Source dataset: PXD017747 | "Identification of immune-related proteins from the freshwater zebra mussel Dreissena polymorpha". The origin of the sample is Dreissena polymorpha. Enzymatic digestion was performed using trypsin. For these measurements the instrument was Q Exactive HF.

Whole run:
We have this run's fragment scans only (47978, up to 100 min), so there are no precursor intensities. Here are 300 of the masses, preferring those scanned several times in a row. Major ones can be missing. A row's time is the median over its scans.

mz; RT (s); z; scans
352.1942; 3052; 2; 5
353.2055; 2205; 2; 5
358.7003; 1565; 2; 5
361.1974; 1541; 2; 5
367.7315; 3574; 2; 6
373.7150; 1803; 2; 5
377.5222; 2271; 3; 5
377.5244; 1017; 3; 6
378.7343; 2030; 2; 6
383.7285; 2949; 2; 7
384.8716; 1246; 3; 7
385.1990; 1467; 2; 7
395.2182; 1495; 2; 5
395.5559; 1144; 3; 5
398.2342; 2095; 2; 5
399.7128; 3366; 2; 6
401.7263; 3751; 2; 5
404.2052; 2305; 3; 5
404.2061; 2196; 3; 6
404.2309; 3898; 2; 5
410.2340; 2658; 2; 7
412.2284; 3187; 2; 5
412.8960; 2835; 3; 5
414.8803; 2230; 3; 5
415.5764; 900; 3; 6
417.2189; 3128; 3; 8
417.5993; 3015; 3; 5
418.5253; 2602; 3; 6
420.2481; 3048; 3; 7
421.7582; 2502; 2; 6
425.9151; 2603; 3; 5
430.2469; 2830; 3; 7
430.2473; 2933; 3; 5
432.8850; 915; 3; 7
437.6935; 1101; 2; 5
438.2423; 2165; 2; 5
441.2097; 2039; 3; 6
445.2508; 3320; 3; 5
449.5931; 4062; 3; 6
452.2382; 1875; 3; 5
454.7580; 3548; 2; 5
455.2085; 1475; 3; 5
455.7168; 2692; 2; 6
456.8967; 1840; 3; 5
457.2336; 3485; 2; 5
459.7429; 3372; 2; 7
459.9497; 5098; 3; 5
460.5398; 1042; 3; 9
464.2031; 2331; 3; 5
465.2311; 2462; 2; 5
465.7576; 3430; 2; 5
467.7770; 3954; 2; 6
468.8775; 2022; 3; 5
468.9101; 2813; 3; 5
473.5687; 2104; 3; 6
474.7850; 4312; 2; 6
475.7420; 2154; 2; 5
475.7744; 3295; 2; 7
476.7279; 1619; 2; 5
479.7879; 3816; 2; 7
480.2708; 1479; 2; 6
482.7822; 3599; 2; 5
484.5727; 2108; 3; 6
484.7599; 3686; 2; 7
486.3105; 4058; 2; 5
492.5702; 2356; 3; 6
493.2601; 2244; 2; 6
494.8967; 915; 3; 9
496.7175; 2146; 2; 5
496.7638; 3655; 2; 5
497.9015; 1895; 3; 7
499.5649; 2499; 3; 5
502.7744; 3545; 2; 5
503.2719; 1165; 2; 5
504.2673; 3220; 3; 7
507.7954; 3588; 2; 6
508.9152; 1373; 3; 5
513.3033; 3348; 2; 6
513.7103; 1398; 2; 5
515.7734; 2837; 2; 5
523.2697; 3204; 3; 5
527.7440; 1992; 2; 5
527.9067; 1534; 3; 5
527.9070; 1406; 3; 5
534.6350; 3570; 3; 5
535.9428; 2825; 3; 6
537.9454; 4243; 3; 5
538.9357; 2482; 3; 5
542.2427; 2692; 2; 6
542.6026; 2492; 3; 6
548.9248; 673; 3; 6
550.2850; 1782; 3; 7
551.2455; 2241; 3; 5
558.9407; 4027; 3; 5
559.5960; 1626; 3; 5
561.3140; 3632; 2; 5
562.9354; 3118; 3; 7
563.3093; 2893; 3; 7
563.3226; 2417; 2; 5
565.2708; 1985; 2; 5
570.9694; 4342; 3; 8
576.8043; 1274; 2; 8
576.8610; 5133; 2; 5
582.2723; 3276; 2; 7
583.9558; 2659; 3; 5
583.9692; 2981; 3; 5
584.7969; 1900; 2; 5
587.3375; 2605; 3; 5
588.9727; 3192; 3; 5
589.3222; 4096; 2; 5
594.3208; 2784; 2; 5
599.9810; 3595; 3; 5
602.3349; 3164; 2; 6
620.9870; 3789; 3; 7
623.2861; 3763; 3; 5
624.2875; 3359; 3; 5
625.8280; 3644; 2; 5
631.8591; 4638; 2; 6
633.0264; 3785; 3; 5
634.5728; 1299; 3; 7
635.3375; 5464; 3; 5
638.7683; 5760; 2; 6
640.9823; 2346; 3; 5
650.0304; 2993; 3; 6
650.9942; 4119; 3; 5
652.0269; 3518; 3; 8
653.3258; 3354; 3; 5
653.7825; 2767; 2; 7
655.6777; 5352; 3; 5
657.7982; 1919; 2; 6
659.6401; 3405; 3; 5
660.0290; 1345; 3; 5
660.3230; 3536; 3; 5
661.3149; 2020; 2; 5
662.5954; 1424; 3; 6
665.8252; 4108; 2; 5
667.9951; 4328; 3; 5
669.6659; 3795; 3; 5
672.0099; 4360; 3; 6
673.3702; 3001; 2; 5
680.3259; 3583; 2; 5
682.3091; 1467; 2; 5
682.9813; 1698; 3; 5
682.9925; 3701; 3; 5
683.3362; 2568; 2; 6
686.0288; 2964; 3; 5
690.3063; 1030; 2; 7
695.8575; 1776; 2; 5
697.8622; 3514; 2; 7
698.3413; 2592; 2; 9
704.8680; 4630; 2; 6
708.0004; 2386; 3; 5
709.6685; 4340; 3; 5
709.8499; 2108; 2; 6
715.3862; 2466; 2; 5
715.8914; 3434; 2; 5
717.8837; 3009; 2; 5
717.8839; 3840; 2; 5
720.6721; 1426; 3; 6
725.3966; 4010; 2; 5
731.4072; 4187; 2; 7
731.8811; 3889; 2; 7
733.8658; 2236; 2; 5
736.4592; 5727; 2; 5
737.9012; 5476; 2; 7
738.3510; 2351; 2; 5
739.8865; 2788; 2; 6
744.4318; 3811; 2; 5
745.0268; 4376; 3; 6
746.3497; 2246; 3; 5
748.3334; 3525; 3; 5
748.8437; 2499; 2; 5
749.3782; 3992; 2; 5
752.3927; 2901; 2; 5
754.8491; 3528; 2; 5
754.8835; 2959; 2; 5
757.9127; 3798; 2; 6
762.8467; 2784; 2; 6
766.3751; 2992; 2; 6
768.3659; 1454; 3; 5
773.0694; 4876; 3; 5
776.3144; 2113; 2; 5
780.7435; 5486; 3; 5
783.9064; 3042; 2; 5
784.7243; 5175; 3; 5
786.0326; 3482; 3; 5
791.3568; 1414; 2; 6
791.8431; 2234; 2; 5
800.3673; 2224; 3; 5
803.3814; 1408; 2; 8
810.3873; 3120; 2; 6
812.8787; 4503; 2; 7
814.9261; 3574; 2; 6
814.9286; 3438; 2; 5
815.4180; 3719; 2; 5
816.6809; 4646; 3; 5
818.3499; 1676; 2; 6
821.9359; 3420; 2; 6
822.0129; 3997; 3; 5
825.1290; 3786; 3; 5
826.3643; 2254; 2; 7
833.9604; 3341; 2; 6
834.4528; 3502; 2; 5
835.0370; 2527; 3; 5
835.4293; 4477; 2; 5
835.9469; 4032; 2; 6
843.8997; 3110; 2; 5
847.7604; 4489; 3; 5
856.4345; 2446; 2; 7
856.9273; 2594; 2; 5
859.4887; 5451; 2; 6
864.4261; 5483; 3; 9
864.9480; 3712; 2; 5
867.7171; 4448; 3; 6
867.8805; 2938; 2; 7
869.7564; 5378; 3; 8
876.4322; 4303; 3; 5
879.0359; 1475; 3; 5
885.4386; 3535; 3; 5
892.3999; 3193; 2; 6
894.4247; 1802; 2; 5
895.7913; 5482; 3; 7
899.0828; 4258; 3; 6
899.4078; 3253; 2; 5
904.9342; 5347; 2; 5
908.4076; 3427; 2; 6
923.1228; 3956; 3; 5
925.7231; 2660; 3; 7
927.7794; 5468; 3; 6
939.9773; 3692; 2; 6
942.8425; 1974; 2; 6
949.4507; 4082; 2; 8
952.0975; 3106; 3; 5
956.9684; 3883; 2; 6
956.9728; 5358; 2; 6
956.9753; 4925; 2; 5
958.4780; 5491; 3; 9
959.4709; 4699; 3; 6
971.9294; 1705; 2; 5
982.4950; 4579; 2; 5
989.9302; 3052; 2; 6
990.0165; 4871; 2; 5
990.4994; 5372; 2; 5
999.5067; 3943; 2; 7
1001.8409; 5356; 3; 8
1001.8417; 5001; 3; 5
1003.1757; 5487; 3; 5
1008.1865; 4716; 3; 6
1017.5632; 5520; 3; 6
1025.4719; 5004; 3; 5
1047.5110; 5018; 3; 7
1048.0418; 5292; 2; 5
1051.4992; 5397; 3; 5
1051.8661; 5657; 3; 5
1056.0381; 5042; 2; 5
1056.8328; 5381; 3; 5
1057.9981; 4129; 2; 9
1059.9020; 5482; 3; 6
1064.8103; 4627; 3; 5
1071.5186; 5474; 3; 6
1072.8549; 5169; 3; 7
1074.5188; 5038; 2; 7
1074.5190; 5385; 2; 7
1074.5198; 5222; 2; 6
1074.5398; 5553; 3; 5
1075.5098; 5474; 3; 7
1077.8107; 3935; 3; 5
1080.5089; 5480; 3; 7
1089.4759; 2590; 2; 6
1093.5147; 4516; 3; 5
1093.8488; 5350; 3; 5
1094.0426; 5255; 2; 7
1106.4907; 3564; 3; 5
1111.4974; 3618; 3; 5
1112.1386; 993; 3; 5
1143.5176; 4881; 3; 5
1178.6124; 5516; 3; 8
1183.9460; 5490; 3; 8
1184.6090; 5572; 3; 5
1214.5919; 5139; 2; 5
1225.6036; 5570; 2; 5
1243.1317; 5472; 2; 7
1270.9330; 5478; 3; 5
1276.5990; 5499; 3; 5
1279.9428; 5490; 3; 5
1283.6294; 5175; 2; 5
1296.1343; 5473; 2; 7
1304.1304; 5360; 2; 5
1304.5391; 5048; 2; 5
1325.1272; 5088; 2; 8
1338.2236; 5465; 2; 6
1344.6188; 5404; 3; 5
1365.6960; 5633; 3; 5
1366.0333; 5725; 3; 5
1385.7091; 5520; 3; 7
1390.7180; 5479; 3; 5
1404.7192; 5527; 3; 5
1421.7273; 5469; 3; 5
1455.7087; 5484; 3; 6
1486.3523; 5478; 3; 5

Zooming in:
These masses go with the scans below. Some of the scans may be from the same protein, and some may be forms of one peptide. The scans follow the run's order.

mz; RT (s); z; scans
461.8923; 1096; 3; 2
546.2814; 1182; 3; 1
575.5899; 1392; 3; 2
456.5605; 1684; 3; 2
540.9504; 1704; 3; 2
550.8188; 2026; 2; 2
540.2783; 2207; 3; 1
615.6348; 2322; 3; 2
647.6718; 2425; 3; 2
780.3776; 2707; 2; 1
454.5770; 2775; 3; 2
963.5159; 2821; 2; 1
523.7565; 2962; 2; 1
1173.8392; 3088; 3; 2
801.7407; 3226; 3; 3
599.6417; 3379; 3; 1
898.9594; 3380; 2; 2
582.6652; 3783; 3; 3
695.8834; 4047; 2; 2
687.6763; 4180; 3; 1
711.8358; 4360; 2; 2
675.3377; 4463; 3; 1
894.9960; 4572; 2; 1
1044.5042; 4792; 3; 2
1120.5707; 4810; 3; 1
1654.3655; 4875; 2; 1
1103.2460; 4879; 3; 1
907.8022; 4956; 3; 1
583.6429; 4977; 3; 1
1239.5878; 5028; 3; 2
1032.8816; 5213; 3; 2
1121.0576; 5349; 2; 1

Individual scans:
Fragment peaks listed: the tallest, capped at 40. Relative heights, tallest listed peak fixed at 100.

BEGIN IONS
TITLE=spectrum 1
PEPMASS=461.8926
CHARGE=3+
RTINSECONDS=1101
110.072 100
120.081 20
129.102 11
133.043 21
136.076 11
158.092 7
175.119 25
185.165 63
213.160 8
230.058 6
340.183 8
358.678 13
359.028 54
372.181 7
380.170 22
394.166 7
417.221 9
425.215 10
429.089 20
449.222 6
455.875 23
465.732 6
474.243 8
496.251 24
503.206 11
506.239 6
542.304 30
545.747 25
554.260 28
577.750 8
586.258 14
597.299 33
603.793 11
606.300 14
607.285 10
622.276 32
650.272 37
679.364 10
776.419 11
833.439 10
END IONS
Ions assigned: 110.07 (imm H); 133.04 (imm C(cam)); 158.09 (y1-NH3); 175.12 (y1); 185.17 (a2); 213.16 (b2); 340.18 (y6-CH4SO++); 372.18 (y6++); 417.22 (y8-CH4SO++); 449.22 (y8++); 474.24 (y9-CH4SO++); 506.24 (y9++); 542.30 (y5-CH4SO); 554.26 (y10-CH4SO++); 577.75 (y10-NH3++); 586.26 (y10++); 606.30 (y5); 679.36 (y6-CH4SO); 776.42 (y7-CH4SO); 833.44 (y8-CH4SO)
Peptide candidates: {"LVC[+57.0215]NGPHGM[+15.9949]QVR": 0.99}

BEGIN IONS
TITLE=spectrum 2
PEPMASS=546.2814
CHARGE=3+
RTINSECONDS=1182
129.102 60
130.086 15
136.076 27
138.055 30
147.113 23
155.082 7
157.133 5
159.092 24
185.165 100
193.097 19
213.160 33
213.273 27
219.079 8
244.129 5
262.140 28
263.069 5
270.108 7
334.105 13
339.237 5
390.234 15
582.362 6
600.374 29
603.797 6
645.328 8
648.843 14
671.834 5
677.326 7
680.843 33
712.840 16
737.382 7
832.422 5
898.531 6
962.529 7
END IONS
Ions assigned: 129.10 (y1-H2O); 130.09 (y1-NH3); 147.11 (y1); 185.17 (a2); 213.16 (b2); 219.08 (int AM[+15.9949]); 244.13 (y2-H2O); 262.14 (y2); 263.07 (int M[+15.9949]D); 334.11 (int AM[+15.9949]D); 339.24 (int KPI); 390.23 (y3); 582.36 (y5-H2O); 600.37 (y5); 603.80 (y10++); 677.33 (y11++); 680.84 (y12-CH4SO++); 712.84 (y12++); 898.53 (y8-CH4SO); 962.53 (y8)
Peptide candidates: {"VLAM[+15.9949]DESM[+15.9949]KPIKDK": 0.99}

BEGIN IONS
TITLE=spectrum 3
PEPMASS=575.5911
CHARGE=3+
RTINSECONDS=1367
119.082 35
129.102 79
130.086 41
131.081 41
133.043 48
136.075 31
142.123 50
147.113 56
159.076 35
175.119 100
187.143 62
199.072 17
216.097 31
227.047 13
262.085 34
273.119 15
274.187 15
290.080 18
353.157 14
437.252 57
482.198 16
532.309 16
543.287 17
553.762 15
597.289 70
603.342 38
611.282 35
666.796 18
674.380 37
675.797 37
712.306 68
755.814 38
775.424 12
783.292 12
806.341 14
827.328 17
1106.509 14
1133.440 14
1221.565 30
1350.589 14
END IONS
Ions assigned: 129.10 (y1-H2O); 130.09 (y1-NH3); 133.04 (imm C(cam)); 147.11 (y1); 187.14 (a2); 553.76 (y9++); 611.28 (y10++); 666.80 (y11-H2O++); 675.80 (y11++); 755.81 (y12++); 806.34 (y13++); 1106.51 (y9); 1221.57 (y10); 1350.59 (y11)
Peptide candidates: {"LTC[+57.0215]EDENVRTEC[+57.0215]AK": 0.90}

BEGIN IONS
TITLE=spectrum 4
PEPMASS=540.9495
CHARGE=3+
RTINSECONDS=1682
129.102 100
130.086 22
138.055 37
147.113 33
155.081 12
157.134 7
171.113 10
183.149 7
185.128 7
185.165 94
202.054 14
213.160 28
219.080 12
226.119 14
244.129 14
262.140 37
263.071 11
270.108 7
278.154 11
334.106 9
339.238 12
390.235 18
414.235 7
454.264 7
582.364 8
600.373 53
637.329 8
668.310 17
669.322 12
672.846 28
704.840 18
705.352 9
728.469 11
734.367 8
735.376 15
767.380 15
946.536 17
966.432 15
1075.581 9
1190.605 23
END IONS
Compared with scan 2, the neutral mass is about 16.00 Da lighter. Shared peaks include that scan's b2, y1, y2, y3 and y5. Shifted by that mass, divided by the ion's charge: scan 2's y8 to 946.54, y11++ to 669.32, y12++ to 704.84.
Ions assigned: 129.10 (y1-H2O); 130.09 (y1-NH3); 147.11 (y1); 157.13 (int LA-CO); 185.13 (int LA); 185.17 (a2); 213.16 (b2); 219.08 (int AM[+15.9949]); 244.13 (y2-H2O); 262.14 (y2); 263.07 (int M[+15.9949]D); 334.11 (int AM[+15.9949]D); 339.24 (int KPI); 390.24 (y3); 454.26 (int PIKD); 582.36 (y5-H2O); 600.37 (y5); 637.33 (y11-CH4SO++); 669.32 (y11++); 672.85 (y12-CH4SO++); 704.84 (y12++); 728.47 (y6); 946.54 (y8); 1075.58 (y9); 1190.61 (y10)
Peptide candidates: {"VLAM[+15.9949]DESMKPIKDK": 0.99}

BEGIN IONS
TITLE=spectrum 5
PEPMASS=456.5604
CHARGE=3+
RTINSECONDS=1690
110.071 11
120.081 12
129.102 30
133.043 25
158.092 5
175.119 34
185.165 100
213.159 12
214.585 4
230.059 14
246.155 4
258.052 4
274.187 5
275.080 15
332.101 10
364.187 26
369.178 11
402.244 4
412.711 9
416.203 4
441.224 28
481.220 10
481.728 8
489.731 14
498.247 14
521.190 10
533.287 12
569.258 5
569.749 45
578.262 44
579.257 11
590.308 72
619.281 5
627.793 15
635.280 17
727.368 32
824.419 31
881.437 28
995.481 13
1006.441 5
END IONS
Compared with scan 1, the neutral mass is about 16.00 Da lighter. Shared peaks include scan 1's b2 and y1. Moved by the same mass, divided by the ion's charge: scan 1's y5 to 590.31, y6++ to 364.19, y8++ to 441.22, y9++ to 498.25, y10++ to 578.26.
Ions assigned: 110.07 (imm H); 133.04 (imm C(cam)); 158.09 (y1-NH3); 175.12 (y1); 185.17 (a2); 213.16 (b2); 274.19 (y2); 275.08 (int C[+57.0215]N); 332.10 (int C[+57.0215]NG); 364.19 (y6++); 402.24 (y3); 412.71 (y7++); 441.22 (y8++); 489.73 (y9-NH3++); 498.25 (y9++); 533.29 (y4); 569.75 (y10-NH3++); 578.26 (y10++); 590.31 (y5); 619.28 (y11-NH3++); 627.79 (y11++); 727.37 (y6); 824.42 (y7); 881.44 (y8); 995.48 (y9)
Peptide candidates: {"LVC[+57.0215]NGPHGMQVR": 0.99}

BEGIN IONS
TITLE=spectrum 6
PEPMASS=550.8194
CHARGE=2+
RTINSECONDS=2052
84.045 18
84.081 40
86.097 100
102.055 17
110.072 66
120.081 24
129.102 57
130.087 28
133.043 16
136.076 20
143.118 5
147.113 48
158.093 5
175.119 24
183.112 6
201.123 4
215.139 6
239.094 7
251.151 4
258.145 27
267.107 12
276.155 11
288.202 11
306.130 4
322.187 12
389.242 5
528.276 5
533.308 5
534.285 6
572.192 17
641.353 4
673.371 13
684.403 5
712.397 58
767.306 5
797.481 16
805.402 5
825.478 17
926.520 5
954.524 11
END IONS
Ions assigned: 84.05 (imm E-H2O); 84.08 (imm K-NH3); 86.10 (imm L/I); 102.06 (imm E); 129.10 (y1-H2O); 130.09 (y1-NH3); 147.11 (y1); 258.15 (y2-H2O); 276.16 (y2); 389.24 (y3); 528.28 (b4); 684.40 (a6); 712.40 (b6); 797.48 (a7); 825.48 (b7); 954.52 (b8)
Peptide candidates: {"LREELAIEK": 0.90}

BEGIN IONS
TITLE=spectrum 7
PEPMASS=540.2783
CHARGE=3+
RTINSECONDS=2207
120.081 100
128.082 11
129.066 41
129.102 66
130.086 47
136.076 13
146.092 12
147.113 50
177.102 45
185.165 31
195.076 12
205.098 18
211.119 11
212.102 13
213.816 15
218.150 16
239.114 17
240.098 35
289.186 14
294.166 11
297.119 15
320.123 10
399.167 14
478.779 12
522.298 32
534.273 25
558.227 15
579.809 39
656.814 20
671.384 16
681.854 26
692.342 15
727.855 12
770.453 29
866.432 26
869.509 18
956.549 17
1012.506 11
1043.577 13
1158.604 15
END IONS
Ions assigned: 120.08 (imm F); 129.10 (y1-H2O); 130.09 (y1-NH3); 147.11 (y1); 177.10 (int GF-CO); 205.10 (int GF); 218.15 (y2); 239.11 (b2-H2O); 240.10 (b2-NH3); 289.19 (y3); 297.12 (b3-NH3); 320.12 (int GFD); 478.78 (y9++); 522.30 (y10++); 534.27 (parent-H2O+++); 558.23 (b5-H2O); 579.81 (y11++); 656.81 (b12-H2O++); 671.38 (y6); 681.85 (y13++); 692.34 (b13-H2O++); 727.86 (b14-H2O++); 770.45 (y7); 869.51 (y8); 956.55 (y9); 1043.58 (y10); 1158.60 (y11)
Peptide candidates: {"QQGFDSSVVRPEAAK": 0.75, "anything else": 0.25}

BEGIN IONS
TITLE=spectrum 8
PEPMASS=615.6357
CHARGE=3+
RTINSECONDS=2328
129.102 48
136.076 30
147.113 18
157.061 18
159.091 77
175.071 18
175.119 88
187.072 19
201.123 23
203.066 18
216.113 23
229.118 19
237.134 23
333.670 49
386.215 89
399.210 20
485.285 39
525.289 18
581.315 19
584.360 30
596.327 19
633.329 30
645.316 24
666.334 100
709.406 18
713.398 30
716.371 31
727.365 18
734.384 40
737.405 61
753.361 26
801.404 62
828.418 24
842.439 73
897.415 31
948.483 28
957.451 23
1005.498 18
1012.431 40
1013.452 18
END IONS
Ions assigned: 175.12 (y1); 333.67 (y5++); 633.33 (b5); 666.33 (y5); 716.37 (b6-H2O); 734.38 (b6); 753.36 (y6); 897.42 (y8); 948.48 (b8); 1005.50 (b9); 1012.43 (y9)
Peptide candidates: {"ERFSLTVDGSSPEQHR": 0.99}

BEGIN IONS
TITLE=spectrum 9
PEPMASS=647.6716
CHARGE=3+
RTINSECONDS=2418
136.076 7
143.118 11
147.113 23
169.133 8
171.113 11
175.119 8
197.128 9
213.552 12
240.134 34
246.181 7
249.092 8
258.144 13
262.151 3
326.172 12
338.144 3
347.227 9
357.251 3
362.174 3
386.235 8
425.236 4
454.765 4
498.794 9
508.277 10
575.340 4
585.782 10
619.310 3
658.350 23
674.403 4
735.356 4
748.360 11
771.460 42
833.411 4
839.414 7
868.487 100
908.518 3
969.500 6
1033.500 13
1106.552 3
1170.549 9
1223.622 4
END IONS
Ions assigned: 147.11 (y1); 169.13 (int PV-CO); 197.13 (int PV); 240.13 (b2-H2O); 246.18 (y2); 249.09 (int TM[+15.9949]); 258.14 (b2); 326.17 (int PVE); 338.14 (int AEH); 347.23 (y3); 362.17 (int TM[+15.9949]I); 386.24 (y7++); 425.24 (int PVEV); 454.77 (y8++); 575.34 (y5); 585.78 (b10++); 619.31 (b5); 674.40 (y6); 748.36 (b13++); 771.46 (y7); 833.41 (b7); 839.41 (b15-H2O++); 908.52 (y8); 1033.50 (b9); 1106.55 (b10-CH4SO); 1170.55 (b10); 1223.62 (y11)
Peptide candidates: {"KETM[+15.9949]IVDAEHPVEVTVK": 0.99}

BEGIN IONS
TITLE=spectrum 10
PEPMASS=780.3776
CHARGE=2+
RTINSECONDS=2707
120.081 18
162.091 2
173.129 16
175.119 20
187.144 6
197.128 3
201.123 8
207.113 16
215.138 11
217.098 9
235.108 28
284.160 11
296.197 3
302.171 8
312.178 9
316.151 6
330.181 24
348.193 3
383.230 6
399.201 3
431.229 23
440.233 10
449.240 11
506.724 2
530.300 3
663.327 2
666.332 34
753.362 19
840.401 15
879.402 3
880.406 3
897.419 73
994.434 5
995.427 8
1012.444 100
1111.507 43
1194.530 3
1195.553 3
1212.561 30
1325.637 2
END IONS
Compared with scan 8, this peptide measures about 285.14 Da lighter. Recurring here: scan 8's y1, y5, y6, y8 and y9. Shifted by that mass: that scan's b5 to 348.19 (b3 here), b6 to 449.24 (b4 here), b8 to 663.33 (b6 here).
Ions assigned: 120.08 (imm F); 173.13 (int SL-CO); 175.12 (y1); 187.14 (int LT-CO); 197.13 (int LT-H2O); 201.12 (int SL); 207.11 (a2); 215.14 (int LT); 217.10 (b2-H2O); 235.11 (b2); 284.16 (int SLT-H2O); 302.17 (int SLT); 312.18 (y2); 316.15 (int TVD); 330.18 (b3-H2O); 348.19 (b3); 431.23 (b4-H2O); 440.23 (y3); 449.24 (b4); 506.72 (y9++); 530.30 (b5-H2O); 663.33 (b6); 666.33 (y5); 753.36 (y6); 840.40 (y7); 879.40 (y8-H2O); 897.42 (y8); 994.43 (y9-H2O); 995.43 (y9-NH3); 1012.44 (y9); 1111.51 (y10); 1212.56 (y11); 1325.64 (y12)
Peptide candidates: {"FSLTVDGSSPEQHR": 0.99}

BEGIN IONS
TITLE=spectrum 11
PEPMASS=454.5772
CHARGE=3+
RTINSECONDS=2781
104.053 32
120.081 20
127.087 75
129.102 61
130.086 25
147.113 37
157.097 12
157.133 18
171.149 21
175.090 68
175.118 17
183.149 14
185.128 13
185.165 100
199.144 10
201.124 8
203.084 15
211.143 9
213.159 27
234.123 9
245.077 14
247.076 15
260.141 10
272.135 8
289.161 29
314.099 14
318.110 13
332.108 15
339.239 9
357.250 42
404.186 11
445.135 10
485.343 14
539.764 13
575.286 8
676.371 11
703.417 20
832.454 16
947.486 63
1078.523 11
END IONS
Against scan 4, this peptide measures about 259.12 Da lighter. The peaks in common include scan 4's b2 and y1. Moved by the same mass, divided by the ion's charge: that scan's y11++ to 539.76 (y9++ here), y12++ to 575.29 (y10++ here).
Ions assigned: 104.05 (imm M); 129.10 (y1-H2O); 130.09 (y1-NH3); 147.11 (y1); 157.13 (int LA-CO); 175.09 (int AM-CO); 183.15 (int PI-CO); 185.13 (int LA); 185.17 (a2); 203.08 (int AM); 211.14 (int PI); 213.16 (b2); 245.08 (int DE); 247.08 (int MD); 260.14 (int MK); 314.10 (int DES-H2O); 318.11 (int AMD); 332.11 (int DES); 339.24 (y3-H2O); 357.25 (y3); 485.34 (y4); 539.76 (y9++); 575.29 (y10++); 703.42 (y6); 832.45 (y7); 947.49 (y8); 1078.52 (y9)
Peptide candidates: {"VLAMDESMKPIK": 0.99}

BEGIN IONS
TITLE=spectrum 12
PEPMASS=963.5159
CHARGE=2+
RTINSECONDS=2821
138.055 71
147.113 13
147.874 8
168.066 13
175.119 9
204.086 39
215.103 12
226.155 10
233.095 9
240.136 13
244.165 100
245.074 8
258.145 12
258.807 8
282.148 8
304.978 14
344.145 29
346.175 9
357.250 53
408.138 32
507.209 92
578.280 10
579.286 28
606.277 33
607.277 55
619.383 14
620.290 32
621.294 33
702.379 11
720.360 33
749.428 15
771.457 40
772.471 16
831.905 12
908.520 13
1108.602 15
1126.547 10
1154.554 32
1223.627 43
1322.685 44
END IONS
Ions assigned: 147.11 (y1); 240.14 (b2-H2O); 258.15 (b2); 702.38 (b6); 771.46 (y7); 831.91 (b15-NH3++); 908.52 (y8); 1108.60 (y10); 1154.55 (b10); 1223.63 (y11); 1322.69 (y12)
Peptide candidates: {"KETMIVDAEHPVEVTVK isolated at M+1": 0.85, "anything else": 0.15}

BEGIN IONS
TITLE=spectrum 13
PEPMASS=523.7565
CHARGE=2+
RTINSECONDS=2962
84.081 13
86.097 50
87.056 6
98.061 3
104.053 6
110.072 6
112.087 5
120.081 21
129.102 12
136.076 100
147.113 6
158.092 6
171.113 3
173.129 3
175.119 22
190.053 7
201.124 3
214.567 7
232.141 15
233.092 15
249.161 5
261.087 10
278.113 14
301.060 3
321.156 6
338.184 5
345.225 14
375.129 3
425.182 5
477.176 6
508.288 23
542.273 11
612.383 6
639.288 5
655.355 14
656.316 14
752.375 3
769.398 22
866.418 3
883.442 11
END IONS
Ions assigned: 86.10 (imm L/I); 87.06 (imm N); 112.09 (imm R-NH3); 120.08 (imm F); 136.08 (imm Y); 158.09 (y1-NH3); 171.11 (int IG); 175.12 (y1); 232.14 (y2); 261.09 (b2-NH3); 278.11 (b2); 345.23 (y3); 375.13 (b3-NH3); 425.18 (int NFY); 508.29 (y4); 655.36 (y5); 752.38 (y6-NH3); 769.40 (y6); 866.42 (y7-NH3); 883.44 (y7)
Peptide candidates: {"YNNFYIGR": 0.99}

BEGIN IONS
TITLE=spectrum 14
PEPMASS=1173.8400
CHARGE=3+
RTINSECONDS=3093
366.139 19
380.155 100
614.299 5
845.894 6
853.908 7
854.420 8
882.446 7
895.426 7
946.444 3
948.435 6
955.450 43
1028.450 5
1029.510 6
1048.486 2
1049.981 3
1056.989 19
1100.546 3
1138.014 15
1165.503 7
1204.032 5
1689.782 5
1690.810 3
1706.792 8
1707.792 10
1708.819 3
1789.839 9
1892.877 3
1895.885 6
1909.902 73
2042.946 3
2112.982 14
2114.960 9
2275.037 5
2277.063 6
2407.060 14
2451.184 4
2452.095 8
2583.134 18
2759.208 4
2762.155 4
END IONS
Ions assigned: -
Peptide candidates: unknown

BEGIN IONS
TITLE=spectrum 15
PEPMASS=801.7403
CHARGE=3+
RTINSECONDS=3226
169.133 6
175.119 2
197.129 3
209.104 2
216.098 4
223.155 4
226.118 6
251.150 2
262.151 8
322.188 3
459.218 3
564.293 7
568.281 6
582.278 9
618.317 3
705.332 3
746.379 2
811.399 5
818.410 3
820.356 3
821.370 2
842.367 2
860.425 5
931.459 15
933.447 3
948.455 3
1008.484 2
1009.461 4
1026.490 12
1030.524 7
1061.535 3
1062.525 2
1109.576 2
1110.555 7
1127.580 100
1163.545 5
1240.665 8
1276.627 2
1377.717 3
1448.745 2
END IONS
Ions assigned: 169.13 (int PV-CO); 175.12 (y1); 197.13 (int PV); 209.10 (int AH); 216.10 (b2); 223.16 (int HI-CO); 251.15 (int HI); 262.15 (y2); 322.19 (int LAH); 459.22 (b4); 564.29 (y10++); 582.28 (b10++); 618.32 (y5); 746.38 (y6); 842.37 (b7); 860.43 (y7); 931.46 (y8); 1008.48 (b9-H2O); 1009.46 (b9-NH3); 1026.49 (b9); 1030.52 (y9); 1062.53 (b19-H2O++); 1109.58 (y10-H2O); 1110.56 (y10-NH3); 1127.58 (y10); 1163.55 (b10); 1240.67 (y11); 1276.63 (b11); 1377.72 (y12); 1448.75 (y13)
Peptide candidates: {"TNKDGYYLAHIPVANQNLESR": 0.99}

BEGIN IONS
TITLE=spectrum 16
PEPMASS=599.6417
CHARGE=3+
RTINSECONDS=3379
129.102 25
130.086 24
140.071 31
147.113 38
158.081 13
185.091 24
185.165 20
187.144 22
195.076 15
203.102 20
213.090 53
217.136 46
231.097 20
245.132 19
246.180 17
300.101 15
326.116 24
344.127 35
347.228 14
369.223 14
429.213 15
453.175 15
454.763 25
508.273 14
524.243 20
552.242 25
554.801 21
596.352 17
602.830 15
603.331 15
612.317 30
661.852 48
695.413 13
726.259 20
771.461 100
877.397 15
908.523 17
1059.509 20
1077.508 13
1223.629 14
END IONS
Relative to scan 9, the neutral mass is about 144.09 Da lighter. Recurring here: scan 9's y1, y2, y3, y7, y8, y8++ and y11.
Ions assigned: 129.10 (y1-H2O); 130.09 (y1-NH3); 147.11 (y1); 203.10 (a2); 213.09 (b2-H2O); 217.14 (int MI-CO); 231.10 (b2); 245.13 (int MI); 246.18 (y2); 344.13 (b3-H2O); 347.23 (y3); 453.18 (int DAEH); 454.76 (y8++); 554.80 (y10++); 612.32 (y11++); 661.85 (y12++); 771.46 (y7); 908.52 (y8); 1223.63 (y11)
Peptide candidates: {"ETMIVDAEHPVEVTVK": 0.99}

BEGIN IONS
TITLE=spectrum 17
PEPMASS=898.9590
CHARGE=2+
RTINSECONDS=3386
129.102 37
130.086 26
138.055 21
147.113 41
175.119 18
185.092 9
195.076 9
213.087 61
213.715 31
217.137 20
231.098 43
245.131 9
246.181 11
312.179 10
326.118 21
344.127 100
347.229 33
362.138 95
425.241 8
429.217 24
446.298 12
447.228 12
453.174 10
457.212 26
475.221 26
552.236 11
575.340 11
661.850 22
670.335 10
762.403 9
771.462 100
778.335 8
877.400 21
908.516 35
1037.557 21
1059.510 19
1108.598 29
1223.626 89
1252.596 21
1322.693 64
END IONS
The same neutral mass as scan 16, in a different charge state and at about the same time. Shared peaks include scan 16's b2, y1, y2, y3, y7, y8, y11 and y12++.
Ions assigned: 129.10 (y1-H2O); 130.09 (y1-NH3); 147.11 (y1); 213.09 (b2-H2O); 217.14 (int MI-CO); 231.10 (b2); 245.13 (int MI); 246.18 (y2); 344.13 (b3-H2O); 347.23 (y3); 362.14 (b3); 425.24 (int PVEV); 446.30 (y4); 447.23 (a4); 453.17 (int DAEH); 457.21 (b4-H2O); 475.22 (b4); 575.34 (y5); 661.85 (y12++); 771.46 (y7); 908.52 (y8); 1037.56 (y9); 1108.60 (y10); 1223.63 (y11); 1322.69 (y12)
Peptide candidates: {"ETMIVDAEHPVEVTVK": 0.99}

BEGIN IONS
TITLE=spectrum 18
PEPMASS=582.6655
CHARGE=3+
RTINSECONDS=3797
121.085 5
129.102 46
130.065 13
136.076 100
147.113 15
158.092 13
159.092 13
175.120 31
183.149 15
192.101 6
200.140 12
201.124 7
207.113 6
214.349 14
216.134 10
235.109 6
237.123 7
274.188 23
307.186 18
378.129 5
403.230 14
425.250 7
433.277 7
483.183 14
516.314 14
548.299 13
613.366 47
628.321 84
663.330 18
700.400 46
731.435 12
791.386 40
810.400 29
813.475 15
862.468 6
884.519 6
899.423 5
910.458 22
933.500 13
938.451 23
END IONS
Ions assigned: 136.08 (imm Y); 158.09 (y1-NH3); 175.12 (y1); 200.14 (a3); 201.12 (int IS); 207.11 (int YA-CO); 235.11 (int YA); 274.19 (y2); 307.19 (y5++); 403.23 (y3); 516.31 (y4); 613.37 (y5); 700.40 (y6); 813.48 (y7); 862.47 (b8); 884.52 (y8); 933.50 (b9)
Peptide candidates: {"LGGKLETYAISPIEVR": 0.99}
Likely also present: RLWGDYFFDDASKK (3+), giving 147.11 (y1); 433.28 (y4); 628.32 (b5); 663.33 (y6); 791.39 (b6); 810.40 (y7); 938.45 (b7)

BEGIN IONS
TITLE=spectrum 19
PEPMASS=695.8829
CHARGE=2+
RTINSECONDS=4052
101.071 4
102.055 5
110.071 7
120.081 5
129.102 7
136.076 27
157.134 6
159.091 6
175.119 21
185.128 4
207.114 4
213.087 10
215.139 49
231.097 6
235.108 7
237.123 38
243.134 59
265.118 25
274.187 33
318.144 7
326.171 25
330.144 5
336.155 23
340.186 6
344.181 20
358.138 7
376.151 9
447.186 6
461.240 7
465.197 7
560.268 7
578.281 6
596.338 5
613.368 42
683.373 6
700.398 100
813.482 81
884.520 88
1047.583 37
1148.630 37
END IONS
Against scan 18, this peptide measures about 355.22 Da lighter. Shared peaks include scan 18's y1, y2, y5, y6, y7 and y8. Shifted by that mass: that scan's b9 to 578.28 (b5 here).
Ions assigned: 102.06 (imm E); 136.08 (imm Y); 157.13 (int AI-CO); 175.12 (y1); 185.13 (int AI); 207.11 (int YA-CO); 213.09 (int ET-H2O); 215.14 (a2); 231.10 (int ET); 235.11 (int YA); 237.12 (int TY-CO); 243.13 (b2); 265.12 (int TY); 274.19 (y2); 318.14 (int TYA-H2O); 326.17 (b3-H2O); 336.16 (int TYA); 340.19 (int PIE); 344.18 (b3); 465.20 (int ETYA); 560.27 (b5-H2O); 578.28 (b5); 596.34 (y5-NH3); 613.37 (y5); 683.37 (y6-NH3); 700.40 (y6); 813.48 (y7); 884.52 (y8); 1047.58 (y9); 1148.63 (y10)
Peptide candidates: {"LETYAISPIEVR": 0.99}

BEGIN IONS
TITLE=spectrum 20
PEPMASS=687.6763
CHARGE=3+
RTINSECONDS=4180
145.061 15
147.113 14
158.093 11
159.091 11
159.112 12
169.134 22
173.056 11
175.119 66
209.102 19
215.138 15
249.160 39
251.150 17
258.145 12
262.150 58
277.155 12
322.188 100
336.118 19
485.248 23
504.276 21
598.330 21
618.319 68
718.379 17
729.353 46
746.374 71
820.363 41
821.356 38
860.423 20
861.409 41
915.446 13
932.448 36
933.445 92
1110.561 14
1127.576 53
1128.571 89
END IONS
Compared with scan 15, the neutral mass is about 342.19 Da lighter. The peaks in common include scan 15's y1, y2, y5 and y6.
Ions assigned: 145.06 (a2); 158.09 (y1-NH3); 173.06 (b2); 175.12 (y1); 209.10 (int AH); 249.16 (int YL-CO); 251.15 (int HI); 262.15 (y2); 277.16 (int YL); 322.19 (int LAH); 336.12 (b3); 485.25 (int YLAH); 504.28 (y4); 618.32 (y5); 729.35 (y6-NH3); 746.37 (y6); 820.36 (b7); 861.41 (y7); 915.45 (b8-H2O); 932.45 (y8); 933.45 (b8); 1110.56 (y10-H2O); 1128.57 (y10)
Peptide candidates: {"DGYYLAHIPVAN[+0.9840]QNLESR": 0.90, "DGYYLAHIPVANQNLESR isolated at M+1": 0.05}
Either deamidation, or the instrument picked a heavier isotope.

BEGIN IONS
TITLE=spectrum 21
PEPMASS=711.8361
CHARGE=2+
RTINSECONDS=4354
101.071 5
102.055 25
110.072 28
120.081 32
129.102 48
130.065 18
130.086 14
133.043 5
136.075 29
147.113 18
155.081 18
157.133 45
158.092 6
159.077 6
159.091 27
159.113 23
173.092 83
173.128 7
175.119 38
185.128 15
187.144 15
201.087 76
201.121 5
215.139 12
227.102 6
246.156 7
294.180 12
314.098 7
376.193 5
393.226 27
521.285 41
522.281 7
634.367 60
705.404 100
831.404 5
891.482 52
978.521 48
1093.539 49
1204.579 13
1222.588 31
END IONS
Ions assigned: 101.07 (imm Q); 102.06 (imm E); 120.08 (imm F); 157.13 (int AL-CO); 158.09 (y1-NH3); 159.09 (imm W); 173.09 (a2); 175.12 (y1); 185.13 (int AL); 201.09 (b2); 246.16 (y2); 376.19 (y3-NH3); 393.23 (y3); 521.29 (y4); 634.37 (y5); 705.40 (y6); 891.48 (y7); 978.52 (y8); 1093.54 (y9); 1204.58 (y10-H2O); 1222.59 (y10)
Peptide candidates: {"AEEDSWALQFAR": 0.99}

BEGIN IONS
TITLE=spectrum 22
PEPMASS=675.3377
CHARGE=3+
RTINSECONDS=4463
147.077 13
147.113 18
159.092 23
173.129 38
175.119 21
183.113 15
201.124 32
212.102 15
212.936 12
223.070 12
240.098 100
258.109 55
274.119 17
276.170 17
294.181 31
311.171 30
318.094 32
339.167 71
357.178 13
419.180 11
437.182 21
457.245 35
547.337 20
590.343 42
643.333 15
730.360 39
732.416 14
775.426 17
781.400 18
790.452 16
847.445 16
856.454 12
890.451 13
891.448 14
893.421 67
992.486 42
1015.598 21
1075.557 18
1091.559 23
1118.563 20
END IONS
Ions assigned: 173.13 (a2); 175.12 (y1); 183.11 (b2-H2O); 201.12 (b2); 590.34 (y4); 775.43 (y6); 890.45 (y7); 891.45 (y7 isotope); 1118.56 (y9)
Peptide candidates: {"VTSDDLFKDIDANPK[+43.0058]FR": 0.35, "anything else": 0.65}

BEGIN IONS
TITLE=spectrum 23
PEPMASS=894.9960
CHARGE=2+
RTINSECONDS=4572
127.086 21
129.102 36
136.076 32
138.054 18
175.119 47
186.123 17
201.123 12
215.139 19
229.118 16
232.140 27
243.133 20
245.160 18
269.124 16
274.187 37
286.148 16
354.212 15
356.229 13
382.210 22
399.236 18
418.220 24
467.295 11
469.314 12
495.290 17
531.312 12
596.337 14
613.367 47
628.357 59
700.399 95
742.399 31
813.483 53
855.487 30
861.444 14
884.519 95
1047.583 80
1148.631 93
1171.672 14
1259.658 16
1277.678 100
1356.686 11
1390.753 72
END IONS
Relative to scan 18, the neutral mass is about 43.00 Da heavier. Shared peaks include that scan's y1, y2, y5, y6, y7 and y8.
Ions assigned: 136.08 (imm Y); 175.12 (y1); 201.12 (int IS); 215.14 (int LE-CO); 229.12 (int EV); 243.13 (int LE); 274.19 (y2); 286.15 (int GGK[+43.0058]); 382.21 (b4-NH3); 399.24 (b4); 495.29 (b5-NH3); 596.34 (y5-NH3); 613.37 (y5); 700.40 (y6); 813.48 (y7); 884.52 (y8); 1047.58 (y9); 1148.63 (y10); 1259.66 (y11-H2O); 1277.68 (y11); 1390.75 (y12)
Peptide candidates: {"LGGK[+43.0058]LETYAISPIEVR": 0.85, "[+43.0058]-LGGKLETYAISPIEVR": 0.05}
Positional isomers that this scan does not fully resolve.

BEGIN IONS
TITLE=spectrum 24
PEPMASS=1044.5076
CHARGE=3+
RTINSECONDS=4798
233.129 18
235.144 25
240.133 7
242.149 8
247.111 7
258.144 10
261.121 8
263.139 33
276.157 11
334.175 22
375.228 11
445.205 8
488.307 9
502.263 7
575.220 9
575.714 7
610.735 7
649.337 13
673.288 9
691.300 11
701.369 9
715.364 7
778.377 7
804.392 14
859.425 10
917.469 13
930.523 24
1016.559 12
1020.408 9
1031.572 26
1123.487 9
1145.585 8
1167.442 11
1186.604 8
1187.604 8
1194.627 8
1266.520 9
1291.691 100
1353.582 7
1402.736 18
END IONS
Ions assigned: 233.13 (int PY-CO); 235.14 (a2); 240.13 (int APA); 242.15 (int LQ); 247.11 (int M[+15.9949]V); 258.14 (y2-H2O); 261.12 (int PY); 263.14 (b2); 276.16 (y2); 334.18 (b3); 375.23 (y3); 445.21 (int PAFE); 488.31 (y4); 502.26 (b5); 649.34 (b6); 701.37 (y13-H2O++); 778.38 (b7); 930.52 (y9); 1031.57 (y10); 1123.49 (b10); 1194.63 (y11); 1291.69 (y12); 1353.58 (b12); 1402.74 (y13-NH3)
Peptide candidates: {"VYAPAFENC[+57.0215]ATEM[+15.9949]VLQPYTGGSQILVEK": 0.99}

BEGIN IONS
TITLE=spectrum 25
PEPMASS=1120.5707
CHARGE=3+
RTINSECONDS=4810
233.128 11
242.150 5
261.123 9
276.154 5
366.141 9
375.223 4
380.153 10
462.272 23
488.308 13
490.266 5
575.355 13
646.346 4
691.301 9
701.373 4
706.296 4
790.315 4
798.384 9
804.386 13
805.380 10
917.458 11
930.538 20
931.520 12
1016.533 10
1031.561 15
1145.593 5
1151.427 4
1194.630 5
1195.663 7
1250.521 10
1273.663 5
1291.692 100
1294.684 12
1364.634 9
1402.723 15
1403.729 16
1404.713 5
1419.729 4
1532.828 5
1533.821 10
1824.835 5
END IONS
Ions assigned: 233.13 (int PY-CO); 242.15 (int LQ); 261.12 (int PY); 276.15 (y2); 375.22 (y3); 462.27 (int KVYA); 488.31 (y4); 575.36 (b5); 646.35 (y12++); 701.37 (y13-H2O++); 930.54 (y9); 1031.56 (y10); 1194.63 (y11); 1273.66 (y12-H2O); 1291.69 (y12); 1402.72 (y13-NH3); 1403.73 (y13-NH3 isotope); 1419.73 (y13); 1532.83 (y14); 1533.82 (y14 isotope); 1824.84 (b16)
Peptide candidates: {"IKVYAPAFENC[+57.0215]ATEMVLQPYTGGSQILVEK isolated at M+3": 0.85, "IKVYAPAFEN[+0.9840]C[+57.0215]ATEMVLQPYTGGSQILVEK isolated at M+2": 0.05}
Either deamidation, or the instrument picked a heavier isotope.

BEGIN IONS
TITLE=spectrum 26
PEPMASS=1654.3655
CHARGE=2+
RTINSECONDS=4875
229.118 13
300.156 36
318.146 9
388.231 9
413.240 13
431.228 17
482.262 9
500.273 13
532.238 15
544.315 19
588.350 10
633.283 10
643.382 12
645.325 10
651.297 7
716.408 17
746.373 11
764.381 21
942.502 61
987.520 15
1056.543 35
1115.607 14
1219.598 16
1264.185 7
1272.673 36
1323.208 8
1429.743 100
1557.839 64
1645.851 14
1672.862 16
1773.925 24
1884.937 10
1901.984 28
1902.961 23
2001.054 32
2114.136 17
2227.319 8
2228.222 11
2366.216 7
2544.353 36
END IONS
Ions assigned: 229.12 (b2); 300.16 (b3); 318.15 (int PGY); 388.23 (y3); 413.24 (b4); 431.23 (int PGYL); 482.26 (b5-H2O); 500.27 (b5); 544.32 (int PGYLI); 588.35 (y5); 643.38 (int PGYLIV); 645.33 (b6-H2O); 716.41 (y6); 746.37 (b7-H2O); 764.38 (b7); 942.50 (y8); 1056.54 (y9); 1219.60 (y10); 1264.19 (y22-NH3++); 1272.67 (y22++); 1323.21 (y23++); 1429.74 (y12); 1557.84 (y13); 1645.85 (parent-NH3++); 1672.86 (y14); 1773.93 (y15); 1884.94 (y16-NH3); 1901.98 (y16); 2001.05 (y17); 2114.14 (y18); 2366.22 (b21); 2544.35 (y22)
Peptide candidates: {"DIALSYTPGYLIVQTDKPLYNPEQTVNVR": 0.99}

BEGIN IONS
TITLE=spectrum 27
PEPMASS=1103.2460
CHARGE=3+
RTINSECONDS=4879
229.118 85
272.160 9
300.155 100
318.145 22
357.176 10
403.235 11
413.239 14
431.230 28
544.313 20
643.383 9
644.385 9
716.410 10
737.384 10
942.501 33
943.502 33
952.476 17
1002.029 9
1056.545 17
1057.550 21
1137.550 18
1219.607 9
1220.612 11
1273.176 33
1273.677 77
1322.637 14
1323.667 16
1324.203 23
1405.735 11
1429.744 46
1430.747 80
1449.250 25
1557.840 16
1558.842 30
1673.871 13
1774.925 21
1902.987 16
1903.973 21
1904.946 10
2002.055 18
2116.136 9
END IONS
The same neutral mass as scan 26, in a different charge state and at about the same time. Recurring here: that scan's b3, b4, y6, y8, y9, y10, y12 and y13.
Ions assigned: 229.12 (b2); 272.16 (a3); 300.16 (b3); 318.15 (int PGY); 413.24 (b4); 431.23 (int PGYL); 544.31 (int PGYLI); 643.38 (int PGYLIV); 716.41 (y6); 942.50 (y8); 943.50 (y8 isotope); 1056.55 (y9); 1057.55 (y9 isotope); 1219.61 (y10); 1220.61 (y10 isotope); 1429.74 (y12); 1430.75 (y12 isotope); 1557.84 (y13)
Peptide candidates: {"DIALSYTPGYLIVQTDKPLYNPEQTVNVR": 0.90}

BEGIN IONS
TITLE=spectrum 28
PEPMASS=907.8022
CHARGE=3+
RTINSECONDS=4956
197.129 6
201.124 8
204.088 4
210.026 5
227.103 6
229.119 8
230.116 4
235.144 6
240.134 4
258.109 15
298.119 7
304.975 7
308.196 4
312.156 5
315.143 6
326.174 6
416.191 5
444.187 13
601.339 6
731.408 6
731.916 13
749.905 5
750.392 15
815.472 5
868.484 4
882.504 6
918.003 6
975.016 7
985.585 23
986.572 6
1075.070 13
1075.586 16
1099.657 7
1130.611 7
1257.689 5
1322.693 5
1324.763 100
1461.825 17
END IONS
Ions assigned: 201.12 (int TV); 227.10 (int PE); 230.12 (a3); 258.11 (b3); 315.14 (int WQ); 416.19 (a4); 444.19 (b4); 601.34 (y5); 731.41 (y13++); 815.47 (y7); 975.02 (y17++); 985.59 (y9); 1075.07 (y19++); 1130.61 (y20-NH3++); 1324.76 (y12); 1461.83 (y13)
Peptide candidates: {"AGEWQTVDVSWHPEIGLTLLANQR isolated at M+1": 0.90}

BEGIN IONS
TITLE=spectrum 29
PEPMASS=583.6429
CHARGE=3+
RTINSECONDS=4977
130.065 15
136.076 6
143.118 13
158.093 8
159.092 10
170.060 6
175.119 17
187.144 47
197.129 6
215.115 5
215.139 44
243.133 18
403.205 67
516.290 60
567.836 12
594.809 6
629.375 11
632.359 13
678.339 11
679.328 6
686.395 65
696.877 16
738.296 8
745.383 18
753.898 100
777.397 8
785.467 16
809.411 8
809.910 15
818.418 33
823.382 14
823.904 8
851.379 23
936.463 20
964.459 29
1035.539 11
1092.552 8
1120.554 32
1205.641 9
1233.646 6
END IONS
Ions assigned: 158.09 (y1-NH3); 175.12 (y1); 215.12 (y2-NH3); 215.14 (a2); 243.13 (b2); 403.21 (y4); 516.29 (y5); 629.38 (y6); 632.36 (y12++); 686.40 (y7); 696.88 (y13++); 738.30 (b6); 745.38 (y14-NH3++); 753.90 (y14++); 785.47 (y8); 809.41 (y15-H2O++); 809.91 (y15-NH3++); 818.42 (y15++); 823.38 (a7); 851.38 (b7); 936.46 (a8); 964.46 (b8); 1092.55 (a10); 1120.55 (b10); 1205.64 (a11); 1233.65 (b11)
Peptide candidates: {"LENEETLLVGILGNGR with a sodium ion in place of a proton (+21.982 Da); the site is not settled": 0.90}

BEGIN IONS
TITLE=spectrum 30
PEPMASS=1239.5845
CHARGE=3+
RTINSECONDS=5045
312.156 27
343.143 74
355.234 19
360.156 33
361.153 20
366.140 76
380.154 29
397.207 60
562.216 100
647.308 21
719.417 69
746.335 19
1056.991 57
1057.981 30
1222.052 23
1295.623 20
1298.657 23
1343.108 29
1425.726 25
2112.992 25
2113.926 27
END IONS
Ions assigned: -
Peptide candidates: not identified

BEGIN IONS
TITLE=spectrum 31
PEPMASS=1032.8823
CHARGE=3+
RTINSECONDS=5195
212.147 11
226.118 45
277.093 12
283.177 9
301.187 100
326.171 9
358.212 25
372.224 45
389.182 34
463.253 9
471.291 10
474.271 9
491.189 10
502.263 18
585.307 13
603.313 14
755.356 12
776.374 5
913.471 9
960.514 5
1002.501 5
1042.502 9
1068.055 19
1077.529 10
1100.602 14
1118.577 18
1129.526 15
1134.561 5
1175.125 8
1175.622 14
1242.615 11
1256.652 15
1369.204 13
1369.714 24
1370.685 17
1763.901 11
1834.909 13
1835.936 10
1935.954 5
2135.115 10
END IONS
Ions assigned: 358.21 (y4-H2O); 463.25 (y5); 755.36 (y7); 1042.50 (y10); 1100.60 (b10); 1129.53 (y11); 1242.62 (y12); 1369.20 (y26-NH3++); 1369.71 (y26-NH3++ isotope); 1370.69 (y13)
Peptide candidates: {"KIVQELGGQFPVESVLQLSSTVYESATGK isolated at M+2": 0.90}

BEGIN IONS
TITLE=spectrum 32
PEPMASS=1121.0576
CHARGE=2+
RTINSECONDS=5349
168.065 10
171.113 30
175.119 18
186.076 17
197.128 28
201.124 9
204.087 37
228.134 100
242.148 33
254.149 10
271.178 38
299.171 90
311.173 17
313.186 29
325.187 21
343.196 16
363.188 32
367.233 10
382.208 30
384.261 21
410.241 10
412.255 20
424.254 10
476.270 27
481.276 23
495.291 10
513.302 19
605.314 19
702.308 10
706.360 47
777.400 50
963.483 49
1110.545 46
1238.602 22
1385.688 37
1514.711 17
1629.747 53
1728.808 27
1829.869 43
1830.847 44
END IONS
Ions assigned: 171.11 (b2); 201.12 (int TV); 228.13 (b3); 242.15 (int GAI); 271.18 (a4); 299.17 (b4); 343.20 (int GAIT); 363.19 (y3); 384.26 (a5); 412.26 (b5); 476.27 (y4); 495.29 (b6-H2O); 513.30 (b6); 605.31 (y5); 706.36 (y6); 777.40 (y7); 963.48 (y8); 1110.55 (y9); 1238.60 (y10); 1385.69 (y11); 1514.71 (y12); 1629.75 (y13); 1728.81 (y14); 1829.87 (y15)
Peptide candidates: {"AVGAITVDEFQFWATELSEK": 0.99}

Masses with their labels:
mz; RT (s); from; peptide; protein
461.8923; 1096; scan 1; LVC[+57.0215]NGPHGM[+15.9949]QVR; Complement component C3 (A0A9D4H4B5)
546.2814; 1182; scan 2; VLAM[+15.9949]DESM[+15.9949]KPIKDK; Complement component C3 (A0A9D4H4B5)
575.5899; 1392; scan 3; LTC[+57.0215]EDENVRTEC[+57.0215]AK; Proline iminopeptidase (A0A9D4HFD0)
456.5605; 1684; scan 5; LVC[+57.0215]NGPHGMQVR; Complement component C3 (A0A9D4H4B5)
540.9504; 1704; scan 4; VLAM[+15.9949]DESMKPIKDK; Complement component C3 (A0A9D4H4B5)
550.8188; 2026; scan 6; LREELAIEK; Proline iminopeptidase (A0A9D4HFD0)
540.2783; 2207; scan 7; QQGFDSSVVRPEAAK (uncertain); -
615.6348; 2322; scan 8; ERFSLTVDGSSPEQHR; Complement component C3 (A0A9D4H4B5)
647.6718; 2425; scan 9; KETM[+15.9949]IVDAEHPVEVTVK; Complement component C3 (A0A9D4H4B5)
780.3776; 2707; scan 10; FSLTVDGSSPEQHR; Complement component C3 (A0A9D4H4B5)
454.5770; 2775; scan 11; VLAMDESMKPIK; Complement component C3 (A0A9D4H4B5)
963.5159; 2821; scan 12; KETMIVDAEHPVEVTVK isolated at M+1; Complement component C3 (A0A9D4H4B5)
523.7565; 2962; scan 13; YNNFYIGR; Uncharacterized protein (A0A9D4DQ24)
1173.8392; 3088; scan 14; unknown; -
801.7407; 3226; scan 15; TNKDGYYLAHIPVANQNLESR; Complement component C3 (A0A9D4H4B5)
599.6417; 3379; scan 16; ETMIVDAEHPVEVTVK; Complement component C3 (A0A9D4H4B5)
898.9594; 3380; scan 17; ETMIVDAEHPVEVTVK; Complement component C3 (A0A9D4H4B5)
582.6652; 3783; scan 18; LGGKLETYAISPIEVR; Complement component C3 (A0A9D4H4B5)
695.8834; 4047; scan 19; LETYAISPIEVR; Complement component C3 (A0A9D4H4B5)
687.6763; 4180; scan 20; DGYYLAHIPVAN[+0.9840]QNLESR; Complement component C3 (A0A9D4H4B5)
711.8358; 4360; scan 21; AEEDSWALQFAR; Proline iminopeptidase (A0A9D4HFD0)
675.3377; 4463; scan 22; VTSDDLFKDIDANPK[+43.0058]FR (only a guess); Complement component C3 (A0A9D4H4B5), if the peptide is right
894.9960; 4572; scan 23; LGGK[+43.0058]LETYAISPIEVR (site uncertain); Complement component C3 (A0A9D4H4B5)
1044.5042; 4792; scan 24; VYAPAFENC[+57.0215]ATEM[+15.9949]VLQPYTGGSQILVEK; Complement component C3 (A0A9D4H4B5)
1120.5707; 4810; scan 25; IKVYAPAFENC[+57.0215]ATEMVLQPYTGGSQILVEK isolated at M+3; Complement component C3 (A0A9D4H4B5)
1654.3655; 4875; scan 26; DIALSYTPGYLIVQTDKPLYNPEQTVNVR; Complement component C3 (A0A9D4H4B5)
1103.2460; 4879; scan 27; DIALSYTPGYLIVQTDKPLYNPEQTVNVR; Complement component C3 (A0A9D4H4B5)
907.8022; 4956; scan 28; AGEWQTVDVSWHPEIGLTLLANQR isolated at M+1; Uncharacterized protein (A0A9D4DQ24)
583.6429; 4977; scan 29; LENEETLLVGILGNGR with a sodium ion in place of a proton (+21.982 Da); the site is not settled; Complement component C3 (A0A9D4H4B5)
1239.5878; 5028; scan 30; unknown; -
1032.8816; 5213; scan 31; KIVQELGGQFPVESVLQLSSTVYESATGK isolated at M+2; Complement component C3 (A0A9D4H4B5)
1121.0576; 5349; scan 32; AVGAITVDEFQFWATELSEK; Uncharacterized protein (A0A9D4DQ24)

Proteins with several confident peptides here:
- Scans 1, 2, 4, 5, 8, 9, 10, 11, 12, 15, 16, 17, 18, 19, 20, 23, 24, 25, 26, 27, 29 and 31: 16 peptides of Complement component C3 (DPMN_128616, A0A9D4H4B5). These scans cover residues 31-46, 64-80, 105-159, 209-224, 306-334, 384-420 and 422-451 of its 1083 residues. Scan 22 may belong here too.
- Scans 3, 6 and 21: 3 peptides of Proline iminopeptidase (DPMN_057837, A0A9D4HFD0). These scans cover residues 125-133, 212-225 and 247-258 of its 345 residues.
- Scans 13, 28 and 32: 3 peptides of Uncharacterized protein (DPMN_186670, A0A9D4DQ24). These scans cover residues 218-237, 408-415 and 1207-1230 of its 1428 residues.